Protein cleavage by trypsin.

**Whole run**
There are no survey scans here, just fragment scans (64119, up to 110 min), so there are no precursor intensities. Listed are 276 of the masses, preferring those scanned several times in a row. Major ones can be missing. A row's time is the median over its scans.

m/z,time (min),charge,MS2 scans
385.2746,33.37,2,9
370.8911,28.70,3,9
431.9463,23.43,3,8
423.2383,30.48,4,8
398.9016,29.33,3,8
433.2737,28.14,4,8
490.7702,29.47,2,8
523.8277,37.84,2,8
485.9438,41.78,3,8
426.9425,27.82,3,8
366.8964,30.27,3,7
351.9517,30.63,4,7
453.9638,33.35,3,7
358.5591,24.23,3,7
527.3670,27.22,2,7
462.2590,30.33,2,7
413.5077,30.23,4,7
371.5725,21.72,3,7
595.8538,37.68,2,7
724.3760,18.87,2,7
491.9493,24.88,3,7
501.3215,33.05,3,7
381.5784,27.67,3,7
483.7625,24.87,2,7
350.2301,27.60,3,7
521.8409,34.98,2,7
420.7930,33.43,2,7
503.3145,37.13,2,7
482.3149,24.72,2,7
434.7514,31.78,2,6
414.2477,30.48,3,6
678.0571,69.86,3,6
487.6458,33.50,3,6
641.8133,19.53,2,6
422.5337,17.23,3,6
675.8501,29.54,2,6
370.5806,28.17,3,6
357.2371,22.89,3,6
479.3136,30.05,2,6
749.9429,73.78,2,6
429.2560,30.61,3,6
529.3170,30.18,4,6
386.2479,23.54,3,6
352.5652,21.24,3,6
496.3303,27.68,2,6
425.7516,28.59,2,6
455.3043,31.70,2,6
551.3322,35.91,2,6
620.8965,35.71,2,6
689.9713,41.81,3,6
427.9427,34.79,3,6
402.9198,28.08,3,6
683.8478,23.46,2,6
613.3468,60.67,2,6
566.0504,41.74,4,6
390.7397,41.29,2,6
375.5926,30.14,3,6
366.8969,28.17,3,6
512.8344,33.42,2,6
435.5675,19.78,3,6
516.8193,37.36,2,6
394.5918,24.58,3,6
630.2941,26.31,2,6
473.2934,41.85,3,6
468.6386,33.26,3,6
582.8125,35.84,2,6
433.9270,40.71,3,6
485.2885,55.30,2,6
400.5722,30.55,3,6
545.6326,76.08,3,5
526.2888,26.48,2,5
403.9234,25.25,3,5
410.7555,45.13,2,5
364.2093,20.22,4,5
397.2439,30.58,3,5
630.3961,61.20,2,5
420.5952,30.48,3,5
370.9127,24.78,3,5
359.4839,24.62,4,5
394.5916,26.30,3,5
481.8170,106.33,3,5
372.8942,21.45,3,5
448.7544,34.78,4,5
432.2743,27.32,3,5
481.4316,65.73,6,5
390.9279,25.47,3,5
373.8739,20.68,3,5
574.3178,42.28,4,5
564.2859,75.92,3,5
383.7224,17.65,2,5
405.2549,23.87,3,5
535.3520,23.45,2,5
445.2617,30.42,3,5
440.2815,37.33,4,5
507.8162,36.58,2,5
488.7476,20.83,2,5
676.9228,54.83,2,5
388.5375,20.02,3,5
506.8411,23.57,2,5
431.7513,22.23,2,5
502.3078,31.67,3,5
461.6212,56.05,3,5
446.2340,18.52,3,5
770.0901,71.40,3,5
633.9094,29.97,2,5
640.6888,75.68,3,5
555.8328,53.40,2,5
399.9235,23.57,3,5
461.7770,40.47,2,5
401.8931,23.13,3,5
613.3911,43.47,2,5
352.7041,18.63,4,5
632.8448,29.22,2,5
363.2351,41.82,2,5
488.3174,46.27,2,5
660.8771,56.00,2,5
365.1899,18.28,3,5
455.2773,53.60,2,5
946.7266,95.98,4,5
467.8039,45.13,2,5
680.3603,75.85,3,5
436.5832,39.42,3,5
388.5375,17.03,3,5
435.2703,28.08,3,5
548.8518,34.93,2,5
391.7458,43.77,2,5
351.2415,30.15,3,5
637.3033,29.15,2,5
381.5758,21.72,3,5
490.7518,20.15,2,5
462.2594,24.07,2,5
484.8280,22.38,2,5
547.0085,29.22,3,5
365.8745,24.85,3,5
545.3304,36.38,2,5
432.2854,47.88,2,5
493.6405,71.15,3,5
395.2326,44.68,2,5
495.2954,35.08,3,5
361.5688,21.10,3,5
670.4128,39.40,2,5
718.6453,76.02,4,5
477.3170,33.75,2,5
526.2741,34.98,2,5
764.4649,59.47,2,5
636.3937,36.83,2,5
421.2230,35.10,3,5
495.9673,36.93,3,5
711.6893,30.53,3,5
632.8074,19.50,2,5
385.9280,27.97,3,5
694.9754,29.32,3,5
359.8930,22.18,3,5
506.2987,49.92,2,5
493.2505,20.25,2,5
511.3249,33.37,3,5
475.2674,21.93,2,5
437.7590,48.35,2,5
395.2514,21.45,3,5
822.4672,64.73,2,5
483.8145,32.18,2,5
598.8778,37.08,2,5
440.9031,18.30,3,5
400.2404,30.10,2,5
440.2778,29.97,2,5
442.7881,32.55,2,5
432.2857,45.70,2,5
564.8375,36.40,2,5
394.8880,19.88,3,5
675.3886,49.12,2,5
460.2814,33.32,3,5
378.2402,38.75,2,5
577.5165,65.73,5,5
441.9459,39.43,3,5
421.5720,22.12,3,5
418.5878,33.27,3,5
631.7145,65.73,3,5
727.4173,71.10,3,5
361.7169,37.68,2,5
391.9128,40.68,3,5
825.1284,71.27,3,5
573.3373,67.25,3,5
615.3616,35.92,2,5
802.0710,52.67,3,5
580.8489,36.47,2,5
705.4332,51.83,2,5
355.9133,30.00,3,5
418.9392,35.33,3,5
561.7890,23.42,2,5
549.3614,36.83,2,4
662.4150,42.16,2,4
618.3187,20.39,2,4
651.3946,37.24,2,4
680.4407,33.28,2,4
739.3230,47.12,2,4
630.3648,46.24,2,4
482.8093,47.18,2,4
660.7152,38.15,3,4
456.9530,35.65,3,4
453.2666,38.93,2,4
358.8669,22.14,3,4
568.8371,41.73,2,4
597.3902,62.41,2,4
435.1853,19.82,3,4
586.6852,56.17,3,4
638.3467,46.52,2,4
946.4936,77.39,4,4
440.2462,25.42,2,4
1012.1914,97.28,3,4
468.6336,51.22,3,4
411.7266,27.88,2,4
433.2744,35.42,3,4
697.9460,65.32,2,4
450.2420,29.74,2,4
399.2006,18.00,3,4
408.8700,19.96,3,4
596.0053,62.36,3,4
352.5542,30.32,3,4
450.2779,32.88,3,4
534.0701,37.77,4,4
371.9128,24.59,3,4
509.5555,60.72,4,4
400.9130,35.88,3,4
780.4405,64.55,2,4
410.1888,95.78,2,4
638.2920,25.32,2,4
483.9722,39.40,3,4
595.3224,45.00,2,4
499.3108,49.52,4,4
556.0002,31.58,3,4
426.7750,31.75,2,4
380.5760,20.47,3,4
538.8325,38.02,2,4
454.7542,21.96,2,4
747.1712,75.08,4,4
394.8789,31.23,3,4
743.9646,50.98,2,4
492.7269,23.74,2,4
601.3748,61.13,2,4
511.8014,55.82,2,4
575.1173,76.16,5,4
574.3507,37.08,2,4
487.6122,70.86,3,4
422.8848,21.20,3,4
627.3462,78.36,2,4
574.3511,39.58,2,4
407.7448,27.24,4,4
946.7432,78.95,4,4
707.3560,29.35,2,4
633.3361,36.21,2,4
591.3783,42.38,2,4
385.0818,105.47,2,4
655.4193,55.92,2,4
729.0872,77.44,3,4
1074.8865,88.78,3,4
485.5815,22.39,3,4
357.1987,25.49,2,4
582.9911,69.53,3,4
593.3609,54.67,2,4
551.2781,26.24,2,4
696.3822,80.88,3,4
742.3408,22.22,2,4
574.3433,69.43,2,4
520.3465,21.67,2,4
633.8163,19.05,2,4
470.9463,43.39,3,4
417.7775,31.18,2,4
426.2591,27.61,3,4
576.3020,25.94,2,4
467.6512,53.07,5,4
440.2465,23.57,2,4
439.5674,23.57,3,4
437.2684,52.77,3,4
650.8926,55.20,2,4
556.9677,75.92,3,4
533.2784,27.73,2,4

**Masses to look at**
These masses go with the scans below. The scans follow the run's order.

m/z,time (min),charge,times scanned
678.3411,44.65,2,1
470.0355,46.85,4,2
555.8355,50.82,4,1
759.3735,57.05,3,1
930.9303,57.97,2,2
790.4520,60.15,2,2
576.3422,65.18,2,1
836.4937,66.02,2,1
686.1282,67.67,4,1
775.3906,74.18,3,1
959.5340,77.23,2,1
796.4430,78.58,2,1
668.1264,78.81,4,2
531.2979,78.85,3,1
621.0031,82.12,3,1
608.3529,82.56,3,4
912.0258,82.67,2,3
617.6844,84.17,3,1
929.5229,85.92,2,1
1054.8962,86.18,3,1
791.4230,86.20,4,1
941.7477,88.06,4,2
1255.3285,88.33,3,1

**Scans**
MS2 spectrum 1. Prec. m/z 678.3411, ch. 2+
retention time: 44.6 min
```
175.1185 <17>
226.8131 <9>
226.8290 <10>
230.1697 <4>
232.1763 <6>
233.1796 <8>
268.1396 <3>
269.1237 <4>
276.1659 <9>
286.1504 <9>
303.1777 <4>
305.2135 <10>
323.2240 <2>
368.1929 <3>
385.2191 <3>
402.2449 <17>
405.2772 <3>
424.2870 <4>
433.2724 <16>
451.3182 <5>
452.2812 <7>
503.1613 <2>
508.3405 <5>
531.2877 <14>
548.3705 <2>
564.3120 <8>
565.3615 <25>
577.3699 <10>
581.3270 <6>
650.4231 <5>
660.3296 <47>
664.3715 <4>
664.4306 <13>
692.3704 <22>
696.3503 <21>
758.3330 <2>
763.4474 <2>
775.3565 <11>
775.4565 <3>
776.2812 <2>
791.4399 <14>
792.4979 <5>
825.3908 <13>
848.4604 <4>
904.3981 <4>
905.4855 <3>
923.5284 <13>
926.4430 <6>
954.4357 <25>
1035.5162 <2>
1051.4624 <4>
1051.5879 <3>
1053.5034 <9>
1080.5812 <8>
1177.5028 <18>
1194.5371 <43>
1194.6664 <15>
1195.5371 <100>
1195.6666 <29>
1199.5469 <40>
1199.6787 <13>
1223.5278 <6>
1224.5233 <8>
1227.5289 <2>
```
Rank 1: [TMTpro]-FQ[Deamidated]DEEVQR 0.99
Fragment matches: 660.3296 is y5, 954.4357 is b5, 696.3503 is b3, 402.2449 is y3, 175.1185 is y1, 531.2877 is y4, 825.3908 is b4, 775.3565 is y6, 305.2135 is tag ion, 286.1504 is y2-NH3, 1053.5034 is b6, 452.2812 is b1, 581.3270 is b2, 926.4430 is a5, 904.3981 is y7, 303.1777 is y2, 424.2870 is a1, 385.2191 is y3-NH3, 758.3330 is y6-NH3, 503.1613 is internal Q[Deamidated]DEE

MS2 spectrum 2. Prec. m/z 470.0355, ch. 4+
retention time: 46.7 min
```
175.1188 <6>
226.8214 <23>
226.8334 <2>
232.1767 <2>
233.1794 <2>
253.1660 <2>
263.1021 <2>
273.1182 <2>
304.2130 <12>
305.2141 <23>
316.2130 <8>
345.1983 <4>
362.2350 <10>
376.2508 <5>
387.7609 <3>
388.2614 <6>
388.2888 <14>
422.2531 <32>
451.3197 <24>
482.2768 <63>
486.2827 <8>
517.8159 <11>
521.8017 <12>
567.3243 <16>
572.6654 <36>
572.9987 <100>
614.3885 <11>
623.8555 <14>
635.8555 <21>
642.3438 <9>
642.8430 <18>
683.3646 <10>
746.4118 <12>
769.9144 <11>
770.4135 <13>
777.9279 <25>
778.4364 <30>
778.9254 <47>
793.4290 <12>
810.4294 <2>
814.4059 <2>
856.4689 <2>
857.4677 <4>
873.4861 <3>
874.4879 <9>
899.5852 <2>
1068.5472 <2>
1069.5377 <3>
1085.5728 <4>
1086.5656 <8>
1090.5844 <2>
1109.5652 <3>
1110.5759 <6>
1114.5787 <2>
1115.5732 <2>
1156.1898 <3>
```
Rank 1: [TMTpro]-GIRPDQALDRK[TMTpro] 0.99
Fragment matches: 422.2531 is b5++, 451.3197 is y1, 305.2141 is tag ion, 635.8555 is b9++, 623.8555 is y8++, 521.8017 is b7++, 304.2130 is y2++, 517.8159 is y6++, 614.3885 is b3-NH3, 362.2350 is b1, 486.2827 is b6++, 316.2130 is b3++

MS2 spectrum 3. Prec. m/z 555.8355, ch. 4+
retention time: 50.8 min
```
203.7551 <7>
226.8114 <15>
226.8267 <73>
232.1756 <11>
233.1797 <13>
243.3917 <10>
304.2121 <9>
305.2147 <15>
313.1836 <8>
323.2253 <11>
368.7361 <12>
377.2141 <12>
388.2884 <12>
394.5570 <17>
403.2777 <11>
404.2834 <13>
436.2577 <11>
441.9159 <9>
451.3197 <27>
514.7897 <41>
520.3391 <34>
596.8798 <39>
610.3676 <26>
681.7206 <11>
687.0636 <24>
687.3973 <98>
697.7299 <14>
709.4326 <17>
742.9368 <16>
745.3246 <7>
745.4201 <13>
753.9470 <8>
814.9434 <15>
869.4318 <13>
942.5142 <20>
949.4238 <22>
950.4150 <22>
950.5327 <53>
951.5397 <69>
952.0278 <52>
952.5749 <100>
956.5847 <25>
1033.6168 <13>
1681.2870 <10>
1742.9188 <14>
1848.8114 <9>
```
Rank 1: [TMTpro]-GK[TMTpro]VIADYEERK[TMTpro] 0.90
Fragment matches: 514.7897 is y5++, 596.8798 is b6++, 451.3197 is y1, 742.9368 is b8++, 305.2147 is tag ion, 368.7361 is y3++, 304.2121 is y2++

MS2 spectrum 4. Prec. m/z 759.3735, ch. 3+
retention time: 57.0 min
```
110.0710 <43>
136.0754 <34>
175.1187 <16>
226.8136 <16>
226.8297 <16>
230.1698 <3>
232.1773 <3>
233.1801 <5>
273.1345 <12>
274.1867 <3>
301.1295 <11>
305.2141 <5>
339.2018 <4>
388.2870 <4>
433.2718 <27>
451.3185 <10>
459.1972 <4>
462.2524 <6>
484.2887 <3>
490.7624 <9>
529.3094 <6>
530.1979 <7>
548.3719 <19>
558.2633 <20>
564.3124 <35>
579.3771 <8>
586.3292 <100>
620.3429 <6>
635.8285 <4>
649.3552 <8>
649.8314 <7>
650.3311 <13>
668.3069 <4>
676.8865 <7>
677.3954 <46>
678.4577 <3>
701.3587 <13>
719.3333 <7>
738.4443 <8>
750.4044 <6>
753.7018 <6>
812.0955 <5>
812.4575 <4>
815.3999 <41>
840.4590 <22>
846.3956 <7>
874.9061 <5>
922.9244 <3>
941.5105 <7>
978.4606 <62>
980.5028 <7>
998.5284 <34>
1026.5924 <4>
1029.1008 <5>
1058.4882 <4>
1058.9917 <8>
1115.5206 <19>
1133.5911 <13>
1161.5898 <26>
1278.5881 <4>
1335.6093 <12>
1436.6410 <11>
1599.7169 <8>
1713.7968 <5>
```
Rank 1: [TMTpro]-QMLYTGYHYNDGPSAVR 0.99
Fragment matches: 586.3292 is y6, 978.4606 is y9, 677.3954 is b3, 110.0710 is H immonium, 815.3999 is y8, 564.3124 is b2, 136.0754 is Y immonium, 998.5284 is b6, 433.2718 is b1, 1161.5898 is b7, 840.4590 is b4, 558.2633 is y10++, 1115.5206 is y10, 175.1187 is y1, 701.3587 is y7, 1133.5911 is a7, 273.1345 is internal YH-CO, 1335.6093 is y12, 301.1295 is internal YH, 1436.6410 is y13, 1599.7169 is y14, 649.8314 is b8++, 530.1979 is internal HYND, 941.5105 is b5, 753.7018 is precursor-NH3+++, 529.3094 is y5, 305.2141 is tag ion, 459.1972 is internal TGYH, 668.3069 is y12++, 1278.5881 is y11, 922.9244 is b13++, 274.1867 is y2

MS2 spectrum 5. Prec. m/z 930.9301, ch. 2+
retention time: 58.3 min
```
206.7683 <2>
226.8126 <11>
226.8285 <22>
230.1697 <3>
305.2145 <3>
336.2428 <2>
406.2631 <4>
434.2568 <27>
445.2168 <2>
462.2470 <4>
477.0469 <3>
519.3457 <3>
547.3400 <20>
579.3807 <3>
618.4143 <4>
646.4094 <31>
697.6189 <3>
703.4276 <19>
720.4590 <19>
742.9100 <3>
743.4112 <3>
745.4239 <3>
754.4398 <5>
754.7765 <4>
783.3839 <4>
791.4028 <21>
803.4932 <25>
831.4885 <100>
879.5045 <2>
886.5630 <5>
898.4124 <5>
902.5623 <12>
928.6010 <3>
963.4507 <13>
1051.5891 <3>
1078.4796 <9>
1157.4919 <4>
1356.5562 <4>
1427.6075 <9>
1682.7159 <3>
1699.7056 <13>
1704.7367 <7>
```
Rank 1: no reliable match

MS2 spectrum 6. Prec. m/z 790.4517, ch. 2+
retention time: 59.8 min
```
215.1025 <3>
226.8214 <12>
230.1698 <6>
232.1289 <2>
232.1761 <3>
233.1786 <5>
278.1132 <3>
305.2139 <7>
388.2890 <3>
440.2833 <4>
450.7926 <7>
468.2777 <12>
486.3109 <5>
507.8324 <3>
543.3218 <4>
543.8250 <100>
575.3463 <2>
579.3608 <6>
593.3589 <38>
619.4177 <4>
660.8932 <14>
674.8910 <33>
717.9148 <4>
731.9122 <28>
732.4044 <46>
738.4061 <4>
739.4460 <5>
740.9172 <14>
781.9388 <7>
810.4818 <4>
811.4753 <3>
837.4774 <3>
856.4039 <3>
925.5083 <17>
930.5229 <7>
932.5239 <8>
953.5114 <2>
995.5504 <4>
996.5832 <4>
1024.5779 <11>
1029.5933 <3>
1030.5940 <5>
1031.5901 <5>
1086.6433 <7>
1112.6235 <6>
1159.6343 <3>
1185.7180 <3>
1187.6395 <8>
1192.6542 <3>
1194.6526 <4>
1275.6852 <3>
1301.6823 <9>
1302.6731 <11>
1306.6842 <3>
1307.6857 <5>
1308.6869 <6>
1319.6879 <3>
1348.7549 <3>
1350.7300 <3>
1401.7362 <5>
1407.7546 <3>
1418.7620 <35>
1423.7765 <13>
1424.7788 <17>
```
Rank 1: [TMTpro]-YK[TMTpro]ADVYNV 0.95
Fragment matches: 543.8250 is b4++, 593.3589 is b5++, 674.8910 is b6++, 731.9122 is b7++, 468.2777 is b1, 781.9388 is precursor-NH3++, 1086.6433 is b4, 305.2139 is tag ion, 1112.6235 is y7, 440.2833 is a1, 1185.7180 is b5, 278.1132 is internal YN, 215.1025 is y2-NH3, 232.1289 is y2

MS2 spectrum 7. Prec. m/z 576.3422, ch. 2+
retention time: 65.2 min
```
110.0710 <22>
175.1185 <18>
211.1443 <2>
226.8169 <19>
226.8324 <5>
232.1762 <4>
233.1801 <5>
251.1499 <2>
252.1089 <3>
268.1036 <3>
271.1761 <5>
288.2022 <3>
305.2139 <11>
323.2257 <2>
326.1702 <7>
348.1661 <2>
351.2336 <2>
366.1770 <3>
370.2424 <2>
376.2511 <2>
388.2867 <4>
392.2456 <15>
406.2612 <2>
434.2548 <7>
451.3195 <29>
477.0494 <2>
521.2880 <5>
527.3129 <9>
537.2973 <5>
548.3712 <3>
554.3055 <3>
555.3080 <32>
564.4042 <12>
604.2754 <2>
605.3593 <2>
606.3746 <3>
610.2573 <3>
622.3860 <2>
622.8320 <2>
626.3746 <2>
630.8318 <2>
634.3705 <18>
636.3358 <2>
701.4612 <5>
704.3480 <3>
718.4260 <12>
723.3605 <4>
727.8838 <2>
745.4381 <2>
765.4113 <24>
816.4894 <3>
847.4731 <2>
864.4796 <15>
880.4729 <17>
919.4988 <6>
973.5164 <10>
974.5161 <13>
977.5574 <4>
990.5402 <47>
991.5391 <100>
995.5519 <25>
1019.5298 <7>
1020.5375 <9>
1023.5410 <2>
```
Rank 1: [TMTpro]-ESLMVLR 0.90; else [TMTpro]-ESLMVIR 0.05
I/L variants: identical fragment masses.
Fragment matches for the first candidate: 765.4113 is b4, 175.1185 is y1, 634.3705 is b3, 864.4796 is b5, 718.4260 is y6, 305.2139 is tag ion, 434.2548 is b1, 521.2880 is b2, 271.1761 is y2-NH3, 977.5574 is b6, 288.2022 is y2, 606.3746 is a3, 406.2612 is a1, 370.2424 is y3-NH3

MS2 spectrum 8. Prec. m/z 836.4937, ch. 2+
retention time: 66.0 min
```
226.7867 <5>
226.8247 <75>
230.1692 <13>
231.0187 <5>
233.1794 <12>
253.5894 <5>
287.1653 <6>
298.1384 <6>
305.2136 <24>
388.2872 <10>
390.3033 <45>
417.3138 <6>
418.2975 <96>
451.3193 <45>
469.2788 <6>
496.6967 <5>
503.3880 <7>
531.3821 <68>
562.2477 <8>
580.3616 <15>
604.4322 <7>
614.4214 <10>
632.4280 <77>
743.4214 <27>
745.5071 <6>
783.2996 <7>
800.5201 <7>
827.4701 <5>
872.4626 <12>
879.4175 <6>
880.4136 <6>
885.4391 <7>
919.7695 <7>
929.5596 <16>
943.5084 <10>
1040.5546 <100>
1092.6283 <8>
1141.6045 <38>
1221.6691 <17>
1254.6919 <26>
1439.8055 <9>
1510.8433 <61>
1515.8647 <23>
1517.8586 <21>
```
Rank 1: [TMTpro]-IITPAEYEK[TMTpro] 0.99
Fragment matches: 1040.5546 is y6, 418.2975 is b1, 632.4280 is b3, 531.3821 is b2, 390.3033 is a1, 451.3193 is y1, 1141.6045 is y7, 743.4214 is y3, 1254.6919 is y8, 305.2136 is tag ion, 1221.6691 is b8, 929.5596 is b6, 580.3616 is y2, 872.4626 is y4, 943.5084 is y5, 614.4214 is b3-H2O, 1092.6283 is b7, 503.3880 is a2, 604.4322 is a3, 800.5201 is b5, 298.1384 is internal PAE

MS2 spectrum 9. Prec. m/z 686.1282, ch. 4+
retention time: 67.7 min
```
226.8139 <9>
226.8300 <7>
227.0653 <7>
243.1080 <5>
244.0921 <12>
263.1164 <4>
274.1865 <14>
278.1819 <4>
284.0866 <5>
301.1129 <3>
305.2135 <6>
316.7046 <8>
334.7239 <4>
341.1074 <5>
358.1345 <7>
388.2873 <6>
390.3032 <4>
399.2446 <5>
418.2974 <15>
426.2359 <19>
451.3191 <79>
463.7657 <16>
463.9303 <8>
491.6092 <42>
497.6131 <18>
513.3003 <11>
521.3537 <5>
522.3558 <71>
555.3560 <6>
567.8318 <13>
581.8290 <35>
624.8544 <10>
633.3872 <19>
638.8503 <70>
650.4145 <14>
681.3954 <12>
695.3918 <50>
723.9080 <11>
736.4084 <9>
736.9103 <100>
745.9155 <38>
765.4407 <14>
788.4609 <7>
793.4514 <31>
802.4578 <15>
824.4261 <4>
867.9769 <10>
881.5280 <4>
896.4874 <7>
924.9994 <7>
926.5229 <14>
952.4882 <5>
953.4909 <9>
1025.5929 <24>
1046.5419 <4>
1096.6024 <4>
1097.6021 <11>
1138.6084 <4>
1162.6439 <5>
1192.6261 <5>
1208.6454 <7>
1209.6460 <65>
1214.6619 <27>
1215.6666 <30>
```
Rank 1: [TMTpro]-LHLEEVHNITIMGGQDQAK[TMTpro] 0.99
Fragment matches: 736.9103 is b10-H2O++, 451.3191 is y1, 522.3558 is y2, 638.8503 is b8++, 695.3918 is b9++, 745.9155 is b10++, 581.8290 is b7++, 793.4514 is b11-H2O++, 1025.5929 is b6, 633.3872 is y3-NH3, 426.2359 is b8+++, 497.6131 is b10+++, 463.7657 is b5++, 418.2974 is b1, 802.4578 is b11++, 926.5229 is b5, 765.4407 is y4, 650.4145 is y3, 244.0921 is internal QD, 513.3003 is b6++, 867.9769 is b12++, 463.9303 is b9+++, 358.1345 is internal GGQD, 896.4874 is b13++, 924.9994 is b14++, 555.3560 is b2, 305.2135 is tag ion, 243.1080 is internal GGQ, 1162.6439 is b7, 399.2446 is b4++, 390.3032 is a1, 1046.5419 is b16++, 278.1819 is b2++, 334.7239 is b3++, 301.1129 is internal GQD

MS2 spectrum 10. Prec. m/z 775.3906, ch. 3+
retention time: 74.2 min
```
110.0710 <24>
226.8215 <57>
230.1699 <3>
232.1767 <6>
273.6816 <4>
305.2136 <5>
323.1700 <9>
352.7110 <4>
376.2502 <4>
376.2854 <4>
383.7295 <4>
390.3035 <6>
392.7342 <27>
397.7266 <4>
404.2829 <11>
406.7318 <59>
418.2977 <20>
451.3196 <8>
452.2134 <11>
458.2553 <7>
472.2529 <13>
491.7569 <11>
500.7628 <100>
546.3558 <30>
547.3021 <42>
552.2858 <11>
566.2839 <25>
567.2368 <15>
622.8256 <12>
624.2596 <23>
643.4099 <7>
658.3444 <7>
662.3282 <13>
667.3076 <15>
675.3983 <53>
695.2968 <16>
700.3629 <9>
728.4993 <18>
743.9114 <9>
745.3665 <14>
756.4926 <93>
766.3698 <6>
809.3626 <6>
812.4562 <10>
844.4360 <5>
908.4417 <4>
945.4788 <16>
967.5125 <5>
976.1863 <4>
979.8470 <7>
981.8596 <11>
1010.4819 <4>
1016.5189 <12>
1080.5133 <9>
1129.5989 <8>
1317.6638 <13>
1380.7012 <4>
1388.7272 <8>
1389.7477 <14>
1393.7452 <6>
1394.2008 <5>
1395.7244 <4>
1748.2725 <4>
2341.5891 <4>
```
Rank 1: [TMTpro]-VVGDHMGMLATVM[Oxidation]N[Deamidated]GLAMR 0.99
Fragment matches: 500.7628 is b7++, 406.7318 is b5++, 675.3983 is b4, 547.3021 is y5, 566.2839 is b8++, 110.0710 is H immonium, 945.4788 is y9-CH4SO, 745.3665 is y7-CH4SO, 1317.6638 is y13-CH4SO, 472.2529 is b6++, 662.3282 is y6, 622.8256 is b9++, 1016.5189 is y10-CH4SO, 491.7569 is b7-H2O++, 404.2829 is b1, 812.4562 is b5, 1080.5133 is y10, 1129.5989 is y11-CH4SO, 658.3444 is b10++, 809.3626 is y7, 305.2136 is tag ion, 844.4360 is y8-CH4SO, 397.7266 is b5-H2O++, 376.2854 is a1

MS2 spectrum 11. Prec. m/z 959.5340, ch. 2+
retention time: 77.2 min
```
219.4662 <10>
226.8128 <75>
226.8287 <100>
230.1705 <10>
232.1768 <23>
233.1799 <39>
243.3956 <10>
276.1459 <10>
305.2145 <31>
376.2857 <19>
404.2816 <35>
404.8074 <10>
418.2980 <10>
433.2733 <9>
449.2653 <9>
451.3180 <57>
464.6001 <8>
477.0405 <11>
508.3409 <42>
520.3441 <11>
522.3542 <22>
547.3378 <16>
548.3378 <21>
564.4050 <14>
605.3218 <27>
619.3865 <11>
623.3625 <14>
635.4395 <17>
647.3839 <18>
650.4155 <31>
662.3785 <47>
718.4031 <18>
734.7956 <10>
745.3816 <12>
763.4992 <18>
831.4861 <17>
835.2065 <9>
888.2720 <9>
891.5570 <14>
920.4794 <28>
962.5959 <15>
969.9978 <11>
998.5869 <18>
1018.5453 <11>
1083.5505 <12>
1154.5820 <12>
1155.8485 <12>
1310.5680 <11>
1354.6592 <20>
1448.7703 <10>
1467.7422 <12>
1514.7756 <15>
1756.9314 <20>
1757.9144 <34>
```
Rank 1: [TMTpro]-VGWSADYAEALK[TMTpro] 0.99
Fragment matches: 451.3180 is y1, 404.2816 is b1, 305.2145 is tag ion, 920.4794 is b6, 1354.6592 is b10, 376.2857 is a1, 998.5869 is y6, 647.3839 is b3, 635.4395 is y3, 1514.7756 is y11, 564.4050 is y2, 1154.5820 is b8, 1083.5505 is b7, 1467.7422 is b11, 619.3865 is a3

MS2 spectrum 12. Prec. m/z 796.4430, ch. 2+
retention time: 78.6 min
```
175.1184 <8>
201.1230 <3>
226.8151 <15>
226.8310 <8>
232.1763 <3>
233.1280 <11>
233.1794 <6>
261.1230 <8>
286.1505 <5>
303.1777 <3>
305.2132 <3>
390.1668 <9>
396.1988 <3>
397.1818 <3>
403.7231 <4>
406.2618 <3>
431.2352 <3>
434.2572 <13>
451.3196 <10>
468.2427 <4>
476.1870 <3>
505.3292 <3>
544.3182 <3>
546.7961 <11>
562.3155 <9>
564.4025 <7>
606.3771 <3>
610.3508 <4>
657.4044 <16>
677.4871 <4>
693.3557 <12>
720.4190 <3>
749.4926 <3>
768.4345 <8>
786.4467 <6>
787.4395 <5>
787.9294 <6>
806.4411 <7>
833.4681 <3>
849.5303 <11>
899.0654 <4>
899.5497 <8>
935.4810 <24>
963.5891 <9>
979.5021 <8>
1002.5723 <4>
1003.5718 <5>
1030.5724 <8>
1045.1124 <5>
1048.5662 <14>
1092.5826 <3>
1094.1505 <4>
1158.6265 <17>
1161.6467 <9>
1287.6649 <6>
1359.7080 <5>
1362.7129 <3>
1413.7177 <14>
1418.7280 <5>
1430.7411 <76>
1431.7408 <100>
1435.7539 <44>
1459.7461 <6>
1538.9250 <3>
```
Rank 1: [TMTpro]-EQMLELLQQR 0.99
Fragment matches: 935.4810 is b5, 1158.6265 is y9, 657.4044 is y5, 1048.5662 is b6, 434.2572 is b1, 693.3557 is b3, 562.3155 is b2, 1161.6467 is b7, 1030.5724 is y8, 175.1184 is y1, 768.4345 is y6-H2O, 806.4411 is b4, 786.4467 is y6, 787.9294 is precursor-NH3++, 286.1505 is y2-NH3, 787.4395 is precursor-H2O++, 544.3182 is y4, 431.2352 is y3, 406.2618 is a1, 305.2132 is tag ion, 303.1777 is y2

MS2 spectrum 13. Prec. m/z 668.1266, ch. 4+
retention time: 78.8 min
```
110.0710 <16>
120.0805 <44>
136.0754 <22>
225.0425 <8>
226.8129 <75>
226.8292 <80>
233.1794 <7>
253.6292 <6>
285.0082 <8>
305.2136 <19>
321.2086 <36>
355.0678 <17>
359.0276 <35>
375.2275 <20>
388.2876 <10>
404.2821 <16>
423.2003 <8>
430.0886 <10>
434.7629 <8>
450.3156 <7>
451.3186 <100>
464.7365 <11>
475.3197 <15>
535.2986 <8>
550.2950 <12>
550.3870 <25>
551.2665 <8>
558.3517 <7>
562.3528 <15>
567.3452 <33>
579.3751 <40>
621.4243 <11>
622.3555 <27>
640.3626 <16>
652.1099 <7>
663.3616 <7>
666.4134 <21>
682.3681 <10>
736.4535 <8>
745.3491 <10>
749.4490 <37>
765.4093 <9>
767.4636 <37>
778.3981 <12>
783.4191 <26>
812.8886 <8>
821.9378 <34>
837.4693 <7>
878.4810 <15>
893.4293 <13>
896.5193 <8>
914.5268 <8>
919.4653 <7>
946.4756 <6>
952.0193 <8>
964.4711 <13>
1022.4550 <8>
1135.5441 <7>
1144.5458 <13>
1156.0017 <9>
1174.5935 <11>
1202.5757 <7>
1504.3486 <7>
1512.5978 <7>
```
Rank 1: [TMTpro]-VYVTFLN[Deamidated]DK[TMTpro]DEDAVK[TMTpro] 0.95
Fragment matches: 451.3186 is y1, 120.0805 is F immonium, 767.4636 is b4, 749.4490 is b4-H2O, 821.9378 is y9++, 567.3452 is b2, 550.3870 is y2, 136.0754 is Y immonium, 666.4134 is b3, 305.2136 is tag ion, 404.2821 is b1, 878.4810 is y10++, 621.4243 is y3, 914.5268 is b5, 896.5193 is b5-H2O, 736.4535 is y4, 952.0193 is y11++, 663.3616 is internal N[Deamidated]DK[TMTpro]

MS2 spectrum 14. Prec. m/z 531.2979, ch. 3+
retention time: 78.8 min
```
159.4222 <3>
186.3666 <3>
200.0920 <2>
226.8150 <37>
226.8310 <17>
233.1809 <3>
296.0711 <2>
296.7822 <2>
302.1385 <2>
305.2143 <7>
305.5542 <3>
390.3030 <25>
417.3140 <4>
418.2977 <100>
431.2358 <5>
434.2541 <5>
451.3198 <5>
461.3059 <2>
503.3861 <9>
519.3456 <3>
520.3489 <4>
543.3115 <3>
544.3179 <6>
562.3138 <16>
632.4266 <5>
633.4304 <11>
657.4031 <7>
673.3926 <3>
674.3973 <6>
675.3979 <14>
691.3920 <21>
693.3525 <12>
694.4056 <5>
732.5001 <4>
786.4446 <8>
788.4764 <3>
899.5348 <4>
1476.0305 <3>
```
Same neutral mass as scan 12, at another charge and at about the same time. The peaks in common include that scan's b1, b2, b3, y3, y4, y5 and y6.
Rank 1: [TMTpro]-EQMLELLQQR 0.99
Fragment matches: 562.3138 is b2, 693.3525 is b3, 786.4446 is y6, 305.2143 is tag ion, 657.4031 is y5, 544.3179 is y4, 434.2541 is b1, 431.2358 is y3, 899.5348 is y7

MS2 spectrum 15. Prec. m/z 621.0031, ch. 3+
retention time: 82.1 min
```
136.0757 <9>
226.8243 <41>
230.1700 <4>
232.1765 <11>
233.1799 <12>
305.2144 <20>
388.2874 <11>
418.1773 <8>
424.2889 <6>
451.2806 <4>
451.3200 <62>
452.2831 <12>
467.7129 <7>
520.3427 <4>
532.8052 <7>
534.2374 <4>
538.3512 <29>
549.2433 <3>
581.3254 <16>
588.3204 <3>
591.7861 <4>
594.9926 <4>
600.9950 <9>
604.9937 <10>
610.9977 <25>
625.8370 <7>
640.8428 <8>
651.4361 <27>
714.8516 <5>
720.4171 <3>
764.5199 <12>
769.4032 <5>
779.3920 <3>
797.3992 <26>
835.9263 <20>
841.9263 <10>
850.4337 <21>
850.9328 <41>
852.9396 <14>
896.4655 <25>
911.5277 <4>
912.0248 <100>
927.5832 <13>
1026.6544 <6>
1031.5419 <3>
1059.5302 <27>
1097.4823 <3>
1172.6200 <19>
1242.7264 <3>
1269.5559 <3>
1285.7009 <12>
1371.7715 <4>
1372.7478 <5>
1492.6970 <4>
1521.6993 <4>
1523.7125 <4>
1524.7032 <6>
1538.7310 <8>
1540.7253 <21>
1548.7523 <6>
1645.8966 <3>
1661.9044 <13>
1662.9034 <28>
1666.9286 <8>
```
Rank 1: [TMTpro]-FESEVYILSK[TMTpro], carrying a calcium ion in place of two protons (+37.947 Da) at an undetermined site 0.90
Fragment matches: 451.3200 is y1, 538.3512 is y2, 651.4361 is y3, 305.2144 is tag ion, 581.3254 is b2, 927.5832 is y5, 452.2831 is b1, 764.5199 is y4, 136.0757 is Y immonium, 640.8428 is y8++, 1026.6544 is y6, 424.2889 is a1, 520.3427 is y2-H2O, 1097.4823 is b6, 588.3204 is y7-H2O++

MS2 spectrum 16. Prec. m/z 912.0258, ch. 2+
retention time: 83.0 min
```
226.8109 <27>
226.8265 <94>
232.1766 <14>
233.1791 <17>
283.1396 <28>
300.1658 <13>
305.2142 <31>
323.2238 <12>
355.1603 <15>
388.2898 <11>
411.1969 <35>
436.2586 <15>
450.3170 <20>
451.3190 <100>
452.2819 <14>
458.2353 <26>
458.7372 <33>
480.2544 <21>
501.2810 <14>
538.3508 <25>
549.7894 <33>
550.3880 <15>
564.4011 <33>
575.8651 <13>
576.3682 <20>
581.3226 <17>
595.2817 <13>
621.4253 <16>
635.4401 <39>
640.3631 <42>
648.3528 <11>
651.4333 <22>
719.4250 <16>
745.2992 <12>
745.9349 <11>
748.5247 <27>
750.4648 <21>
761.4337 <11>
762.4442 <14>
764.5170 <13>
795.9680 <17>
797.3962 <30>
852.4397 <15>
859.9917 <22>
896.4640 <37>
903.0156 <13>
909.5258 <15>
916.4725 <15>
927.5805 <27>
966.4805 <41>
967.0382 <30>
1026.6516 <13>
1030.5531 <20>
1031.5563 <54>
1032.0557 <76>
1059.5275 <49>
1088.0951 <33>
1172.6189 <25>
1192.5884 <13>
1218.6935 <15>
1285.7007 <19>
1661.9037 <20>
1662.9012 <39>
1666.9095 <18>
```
Against scan 15, this peptide measures about 37.95 Da lighter. Shared peaks include that scan's b1, b2, y1, y2, y3, y4, y5 and y6. Moved by the same mass: scan 15's b6 to 1059.5275.
Rank 1: [TMTpro]-FESEVYILSK[TMTpro] 0.99
Fragment matches: 451.3190 is y1, 1059.5275 is b6, 640.3631 is a3, 896.4640 is b5, 305.2142 is tag ion, 797.3962 is b4, 927.5805 is y5, 1172.6189 is b7, 538.3508 is y2, 651.4333 is y3, 1285.7007 is b8, 581.3226 is b2, 452.2819 is b1, 903.0156 is precursor-H2O++, 1026.6516 is y6, 764.5170 is y4

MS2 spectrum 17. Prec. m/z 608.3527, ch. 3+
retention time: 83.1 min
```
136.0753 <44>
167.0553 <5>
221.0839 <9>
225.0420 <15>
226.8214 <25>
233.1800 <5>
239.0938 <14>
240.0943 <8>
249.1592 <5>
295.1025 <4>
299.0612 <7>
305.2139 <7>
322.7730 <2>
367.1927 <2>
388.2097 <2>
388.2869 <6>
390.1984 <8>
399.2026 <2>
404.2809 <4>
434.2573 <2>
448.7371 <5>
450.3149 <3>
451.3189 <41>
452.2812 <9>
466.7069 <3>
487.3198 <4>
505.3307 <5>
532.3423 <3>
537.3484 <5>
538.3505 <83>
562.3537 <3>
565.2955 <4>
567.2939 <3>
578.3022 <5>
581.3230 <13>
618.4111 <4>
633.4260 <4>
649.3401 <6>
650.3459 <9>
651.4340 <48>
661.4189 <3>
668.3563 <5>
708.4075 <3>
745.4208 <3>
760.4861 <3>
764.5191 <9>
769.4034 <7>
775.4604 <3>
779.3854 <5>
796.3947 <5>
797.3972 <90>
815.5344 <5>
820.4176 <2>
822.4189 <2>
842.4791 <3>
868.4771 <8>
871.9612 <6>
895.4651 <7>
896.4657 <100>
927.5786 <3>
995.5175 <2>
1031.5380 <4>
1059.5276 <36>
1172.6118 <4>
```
The same neutral mass as scan 16, at another charge and at about the same time. The peaks in common include scan 16's b5, b6, b7, y1, y2, y3, y4 and y5.
Rank 1: [TMTpro]-FESEVYILSK[TMTpro] 0.99
Fragment matches: 896.4657 is b5, 797.3972 is b4, 538.3505 is y2, 651.4340 is y3, 136.0753 is Y immonium, 451.3189 is y1, 1059.5276 is b6, 581.3230 is b2, 650.3459 is b3-H2O, 764.5191 is y4, 452.2812 is b1, 305.2139 is tag ion, 769.4034 is a4, 668.3563 is b3, 779.3854 is b4-H2O, 1031.5380 is a6, 633.4260 is y3-H2O, 1172.6118 is b7, 927.5786 is y5

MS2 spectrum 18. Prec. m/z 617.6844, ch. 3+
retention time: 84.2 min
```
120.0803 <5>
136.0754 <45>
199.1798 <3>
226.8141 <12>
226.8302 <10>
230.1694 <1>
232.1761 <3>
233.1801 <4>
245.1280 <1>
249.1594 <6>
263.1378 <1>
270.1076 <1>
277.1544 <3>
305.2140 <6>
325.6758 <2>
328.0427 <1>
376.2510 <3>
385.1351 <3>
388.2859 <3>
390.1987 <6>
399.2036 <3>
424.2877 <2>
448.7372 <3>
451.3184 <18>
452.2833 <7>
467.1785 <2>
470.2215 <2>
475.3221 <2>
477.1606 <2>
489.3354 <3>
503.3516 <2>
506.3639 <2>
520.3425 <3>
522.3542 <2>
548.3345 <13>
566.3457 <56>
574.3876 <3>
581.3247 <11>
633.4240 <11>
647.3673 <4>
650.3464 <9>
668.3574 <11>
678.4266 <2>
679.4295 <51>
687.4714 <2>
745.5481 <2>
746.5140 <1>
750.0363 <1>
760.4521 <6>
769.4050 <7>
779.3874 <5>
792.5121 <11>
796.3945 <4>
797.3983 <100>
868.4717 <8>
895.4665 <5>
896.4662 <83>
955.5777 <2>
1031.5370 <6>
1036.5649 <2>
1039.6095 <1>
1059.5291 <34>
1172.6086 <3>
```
Compared with scan 16, this peptide measures about 27.99 Da heavier. The peaks in common include scan 16's b1, b2, b4, b5, b6, b7 and y1. Shifted by that mass: scan 16's y2 to 566.3457, y3 to 679.4295, y4 to 792.5121, y5 to 955.5777.
Rank 1: [TMTpro]-FESEVYILS[Formyl]K[TMTpro] 0.90
Fragment matches: 797.3983 is b4, 896.4662 is b5, 566.3457 is y2, 679.4295 is y3, 136.0754 is Y immonium, 1059.5291 is b6, 451.3184 is y1, 548.3345 is y2-H2O, 668.3574 is b3, 792.5121 is y4, 581.3247 is b2, 650.3464 is b3-H2O, 868.4717 is a5, 769.4050 is a4, 452.2833 is b1, 305.2140 is tag ion, 249.1594 is internal YI-CO, 1031.5370 is a6, 120.0803 is F immonium, 779.3874 is b4-H2O, 277.1544 is internal YI, 1172.6086 is b7, 955.5777 is y5, 424.2877 is a1, 263.1378 is internal VY

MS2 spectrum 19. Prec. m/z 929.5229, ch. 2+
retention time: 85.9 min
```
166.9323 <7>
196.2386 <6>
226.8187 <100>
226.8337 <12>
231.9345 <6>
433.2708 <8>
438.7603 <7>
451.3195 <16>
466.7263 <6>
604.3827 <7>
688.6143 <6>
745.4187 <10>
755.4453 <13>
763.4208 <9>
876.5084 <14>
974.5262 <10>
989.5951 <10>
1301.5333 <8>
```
Rank 1: no confident match

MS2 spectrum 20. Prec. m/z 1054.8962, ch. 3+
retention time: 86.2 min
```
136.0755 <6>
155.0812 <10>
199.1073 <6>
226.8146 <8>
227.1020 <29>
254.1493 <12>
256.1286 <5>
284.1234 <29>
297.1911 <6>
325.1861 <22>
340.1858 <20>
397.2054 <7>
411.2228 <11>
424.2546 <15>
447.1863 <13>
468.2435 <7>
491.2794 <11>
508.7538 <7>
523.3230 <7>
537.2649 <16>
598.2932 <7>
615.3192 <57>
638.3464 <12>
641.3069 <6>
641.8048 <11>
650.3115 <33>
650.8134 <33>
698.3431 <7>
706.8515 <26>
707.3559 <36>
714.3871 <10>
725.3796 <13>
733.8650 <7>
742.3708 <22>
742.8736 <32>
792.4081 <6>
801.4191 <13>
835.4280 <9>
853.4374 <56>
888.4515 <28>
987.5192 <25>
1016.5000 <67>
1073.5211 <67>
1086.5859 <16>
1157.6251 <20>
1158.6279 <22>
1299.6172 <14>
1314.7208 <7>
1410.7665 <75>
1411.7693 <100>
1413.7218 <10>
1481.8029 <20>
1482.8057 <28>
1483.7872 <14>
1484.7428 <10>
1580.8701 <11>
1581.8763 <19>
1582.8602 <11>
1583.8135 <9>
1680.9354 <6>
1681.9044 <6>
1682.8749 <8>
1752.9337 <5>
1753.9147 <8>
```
Rank 1: [TMTpro]-ADFSQYGPELAVVAPGVAVVSSVPQGTGR 0.99
Fragment matches: 1411.7693 is y15 13C, 1410.7665 is y15, 1016.5000 is b6, 1073.5211 is b7, 615.3192 is y6, 853.4374 is b5, 284.1234 is internal GPE, 227.1020 is internal PE, 888.4515 is y9, 1482.8057 is y16 13C, 987.5192 is y10, 325.1861 is internal VPQ, 1158.6279 is y12 13C, 1157.6251 is y12, 340.1858 is internal PEL, 1481.8029 is y16, 1581.8763 is y17 13C, 1086.5859 is y11, 424.2546 is internal PGVAV, 1299.6172 is b9, 801.4191 is y8, 725.3796 is b4, 447.1863 is internal YGPE, 254.1493 is internal PGV, 638.3464 is b3, 491.2794 is b2, 411.2228 is internal PELA, 1580.8701 is y17, 155.0812 is internal GP, 714.3871 is y7, 835.4280 is b5-H2O, 397.2054 is internal GPEL, 598.2932 is y6-NH3, 523.3230 is internal PGVAVV, 136.0755 is Y immonium, 199.1073 is internal PE-CO

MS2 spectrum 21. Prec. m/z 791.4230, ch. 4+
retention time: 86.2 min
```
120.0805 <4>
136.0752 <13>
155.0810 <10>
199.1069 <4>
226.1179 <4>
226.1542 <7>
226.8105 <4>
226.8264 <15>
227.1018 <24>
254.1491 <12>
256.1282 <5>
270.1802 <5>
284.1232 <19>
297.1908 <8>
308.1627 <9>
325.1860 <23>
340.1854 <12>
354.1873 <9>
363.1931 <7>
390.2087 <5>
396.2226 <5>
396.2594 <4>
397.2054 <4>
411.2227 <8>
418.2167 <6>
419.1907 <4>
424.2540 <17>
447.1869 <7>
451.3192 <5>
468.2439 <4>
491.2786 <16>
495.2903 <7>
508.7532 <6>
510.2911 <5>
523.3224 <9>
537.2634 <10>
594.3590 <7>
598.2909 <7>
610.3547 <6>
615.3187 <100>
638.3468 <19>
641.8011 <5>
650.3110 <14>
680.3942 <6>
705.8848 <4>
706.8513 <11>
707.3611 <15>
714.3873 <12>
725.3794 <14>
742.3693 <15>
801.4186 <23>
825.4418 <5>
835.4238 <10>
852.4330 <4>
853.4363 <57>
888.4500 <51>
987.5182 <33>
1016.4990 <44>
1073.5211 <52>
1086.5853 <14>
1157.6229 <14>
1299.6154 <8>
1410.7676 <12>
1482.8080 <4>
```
Same neutral mass as scan 20, at another charge and at about the same time. The peaks in common include scan 20's y6, y7, y8, y9, y10, y11, y12 and y15.
Rank 1: [TMTpro]-ADFSQYGPELAVVAPGVAVVSSVPQGTGR 0.99
Fragment matches: 615.3187 is y6, 853.4363 is b5, 1073.5211 is b7, 888.4500 is y9, 1016.4990 is b6, 987.5182 is y10, 227.1018 is internal PE, 325.1860 is internal VPQ, 801.4186 is y8, 284.1232 is internal GPE, 638.3468 is b3, 424.2540 is internal PGVAV, 491.2786 is b2, 707.3611 is b4-H2O, 725.3794 is b4, 1157.6229 is y12, 1086.5853 is y11, 136.0752 is Y immonium, 340.1854 is internal PEL, 254.1491 is internal PGV, 1410.7676 is y15, 714.3873 is y7, 835.4238 is b5-H2O, 155.0810 is internal GP, 523.3224 is internal PGVAVV, 308.1627 is y6++, 411.2227 is internal PELA, 1299.6154 is b9, 447.1869 is internal YGPE, 598.2909 is y6-NH3, 610.3547 is a3, 825.4418 is a5, 390.2087 is y4, 510.2911 is internal PELAV, 270.1802 is internal AVV, 705.8848 is y15++, 226.1179 is internal PQ, 120.0805 is F immonium, 199.1069 is internal PE-CO, 397.2054 is internal GPEL

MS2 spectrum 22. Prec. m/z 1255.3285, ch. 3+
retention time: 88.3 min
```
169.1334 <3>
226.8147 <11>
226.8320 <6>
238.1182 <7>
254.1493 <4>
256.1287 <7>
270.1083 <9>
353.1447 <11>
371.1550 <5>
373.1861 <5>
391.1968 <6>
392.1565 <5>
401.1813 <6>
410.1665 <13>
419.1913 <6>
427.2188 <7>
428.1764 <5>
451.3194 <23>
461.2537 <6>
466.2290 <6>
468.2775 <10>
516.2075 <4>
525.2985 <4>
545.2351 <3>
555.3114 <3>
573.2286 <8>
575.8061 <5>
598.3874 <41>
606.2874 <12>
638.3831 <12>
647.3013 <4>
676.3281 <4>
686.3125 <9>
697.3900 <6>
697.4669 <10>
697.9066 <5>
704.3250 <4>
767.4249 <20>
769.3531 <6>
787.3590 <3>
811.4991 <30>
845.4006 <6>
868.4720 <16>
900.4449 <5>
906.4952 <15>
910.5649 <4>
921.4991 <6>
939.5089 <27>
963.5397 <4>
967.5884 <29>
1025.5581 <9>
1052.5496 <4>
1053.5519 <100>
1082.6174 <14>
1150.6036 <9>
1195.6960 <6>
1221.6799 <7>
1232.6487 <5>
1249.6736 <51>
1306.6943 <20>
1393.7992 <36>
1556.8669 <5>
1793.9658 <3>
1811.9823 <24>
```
Rank 1: [TMTpro]-YGLETANPVGPDGTYLPGTYPTLDGVNVFK[TMTpro] 0.99
Fragment matches: 1053.5519 is b7, 1249.6736 is b9, 598.3874 is y2, 1393.7992 is y10, 811.4991 is y4, 967.5884 is y6, 939.5089 is b6, 1811.9823 is y14, 451.3194 is y1, 767.4249 is b4, 1306.6943 is b10, 868.4720 is b5, 906.4952 is y14++, 1082.6174 is y7, 638.3831 is b3, 468.2775 is b1, 1025.5581 is a7, 270.1083 is internal GPD, 1150.6036 is b8, 238.1182 is internal PGT-H2O, 1221.6799 is a9, 256.1287 is internal PGT, 427.2188 is internal PTLD, 921.4991 is b6-H2O, 419.1913 is internal PGTY, 466.2290 is internal PVGPD, 1195.6960 is y8, 1556.8669 is y11, 1232.6487 is b9-NH3, 371.1550 is internal PDGT, 525.2985 is b2, 910.5649 is y5, 647.3013 is internal PDGTYL, 254.1493 is internal PVG, 1793.9658 is y14-H2O

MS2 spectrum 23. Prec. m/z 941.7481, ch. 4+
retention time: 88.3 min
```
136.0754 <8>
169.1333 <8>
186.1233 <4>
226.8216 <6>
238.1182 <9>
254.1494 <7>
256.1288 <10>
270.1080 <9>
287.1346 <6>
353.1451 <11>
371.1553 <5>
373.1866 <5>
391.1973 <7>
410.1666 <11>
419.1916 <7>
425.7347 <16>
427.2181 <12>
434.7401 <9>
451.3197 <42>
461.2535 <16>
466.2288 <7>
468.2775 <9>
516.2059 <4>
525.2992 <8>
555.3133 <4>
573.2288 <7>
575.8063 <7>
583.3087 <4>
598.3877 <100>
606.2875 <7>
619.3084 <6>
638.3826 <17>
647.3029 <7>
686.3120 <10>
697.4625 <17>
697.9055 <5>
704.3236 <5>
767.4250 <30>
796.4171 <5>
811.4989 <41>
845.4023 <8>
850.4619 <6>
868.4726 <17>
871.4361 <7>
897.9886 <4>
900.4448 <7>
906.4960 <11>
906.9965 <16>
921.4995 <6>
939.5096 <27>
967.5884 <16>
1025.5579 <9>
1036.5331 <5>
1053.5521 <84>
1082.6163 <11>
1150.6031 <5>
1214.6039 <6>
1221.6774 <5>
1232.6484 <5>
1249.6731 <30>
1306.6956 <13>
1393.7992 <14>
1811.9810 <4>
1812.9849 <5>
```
Same neutral mass as scan 22, in a different charge state and at about the same time. Shared peaks include scan 22's y1, y2, y4, y6, y7, y10, y14 and y14++.
Rank 1: [TMTpro]-YGLETANPVGPDGTYLPGTYPTLDGVNVFK[TMTpro] 0.99
Fragment matches: 598.3877 is y2, 1053.5521 is b7, 451.3197 is y1, 811.4989 is y4, 1249.6731 is b9, 767.4250 is b4, 939.5096 is b6, 697.4625 is y3, 638.3826 is b3, 868.4726 is b5, 906.9965 is y14++ 13C, 967.5884 is y6, 1393.7992 is y10, 1306.6956 is b10, 427.2181 is internal PTLD, 906.4960 is y14++, 1082.6163 is y7, 256.1288 is internal PGT, 238.1182 is internal PGT-H2O, 468.2775 is b1, 270.1080 is internal GPD, 1025.5579 is a7, 525.2992 is b2, 136.0754 is Y immonium, 419.1916 is internal PGTY, 254.1494 is internal PVG, 466.2288 is internal PVGPD, 647.3029 is internal PDGTYL, 850.4619 is b5-H2O, 921.4995 is b6-H2O, 287.1346 is internal TAN, 1812.9849 is y14 13C, 371.1553 is internal PDGT, 1150.6031 is b8, 1036.5331 is b7-NH3, 1232.6484 is b9-NH3, 1221.6774 is a9, 583.3087 is internal PTLDGV, 1811.9810 is y14, 897.9886 is y14-NH3++

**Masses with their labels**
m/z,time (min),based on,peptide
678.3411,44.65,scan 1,[TMTpro]-FQ[Deamidated]DEEVQR
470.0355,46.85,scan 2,[TMTpro]-GIRPDQALDRK[TMTpro]
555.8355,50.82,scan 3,[TMTpro]-GK[TMTpro]VIADYEERK[TMTpro]
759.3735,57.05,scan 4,[TMTpro]-QMLYTGYHYNDGPSAVR
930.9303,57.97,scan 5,unknown
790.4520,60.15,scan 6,[TMTpro]-YK[TMTpro]ADVYNV
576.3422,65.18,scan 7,[TMTpro]-ESLMVLR
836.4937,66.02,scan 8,[TMTpro]-IITPAEYEK[TMTpro]
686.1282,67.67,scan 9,[TMTpro]-LHLEEVHNITIMGGQDQAK[TMTpro]
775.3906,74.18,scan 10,[TMTpro]-VVGDHMGMLATVM[Oxidation]N[Deamidated]GLAMR
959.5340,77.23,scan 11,[TMTpro]-VGWSADYAEALK[TMTpro]
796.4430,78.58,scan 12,[TMTpro]-EQMLELLQQR
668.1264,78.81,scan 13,[TMTpro]-VYVTFLN[Deamidated]DK[TMTpro]DEDAVK[TMTpro]
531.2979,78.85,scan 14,[TMTpro]-EQMLELLQQR
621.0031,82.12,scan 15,"[TMTpro]-FESEVYILSK[TMTpro] plus a calcium ion in place of two protons (+37.947 Da), site not determined"
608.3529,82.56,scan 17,[TMTpro]-FESEVYILSK[TMTpro]
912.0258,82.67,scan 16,[TMTpro]-FESEVYILSK[TMTpro]
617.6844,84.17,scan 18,[TMTpro]-FESEVYILS[Formyl]K[TMTpro]
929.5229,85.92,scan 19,unknown
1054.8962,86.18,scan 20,[TMTpro]-ADFSQYGPELAVVAPGVAVVSSVPQGTGR
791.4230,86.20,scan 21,[TMTpro]-ADFSQYGPELAVVAPGVAVVSSVPQGTGR
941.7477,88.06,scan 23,[TMTpro]-YGLETANPVGPDGTYLPGTYPTLDGVNVFK[TMTpro]
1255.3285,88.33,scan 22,[TMTpro]-YGLETANPVGPDGTYLPGTYPTLDGVNVFK[TMTpro]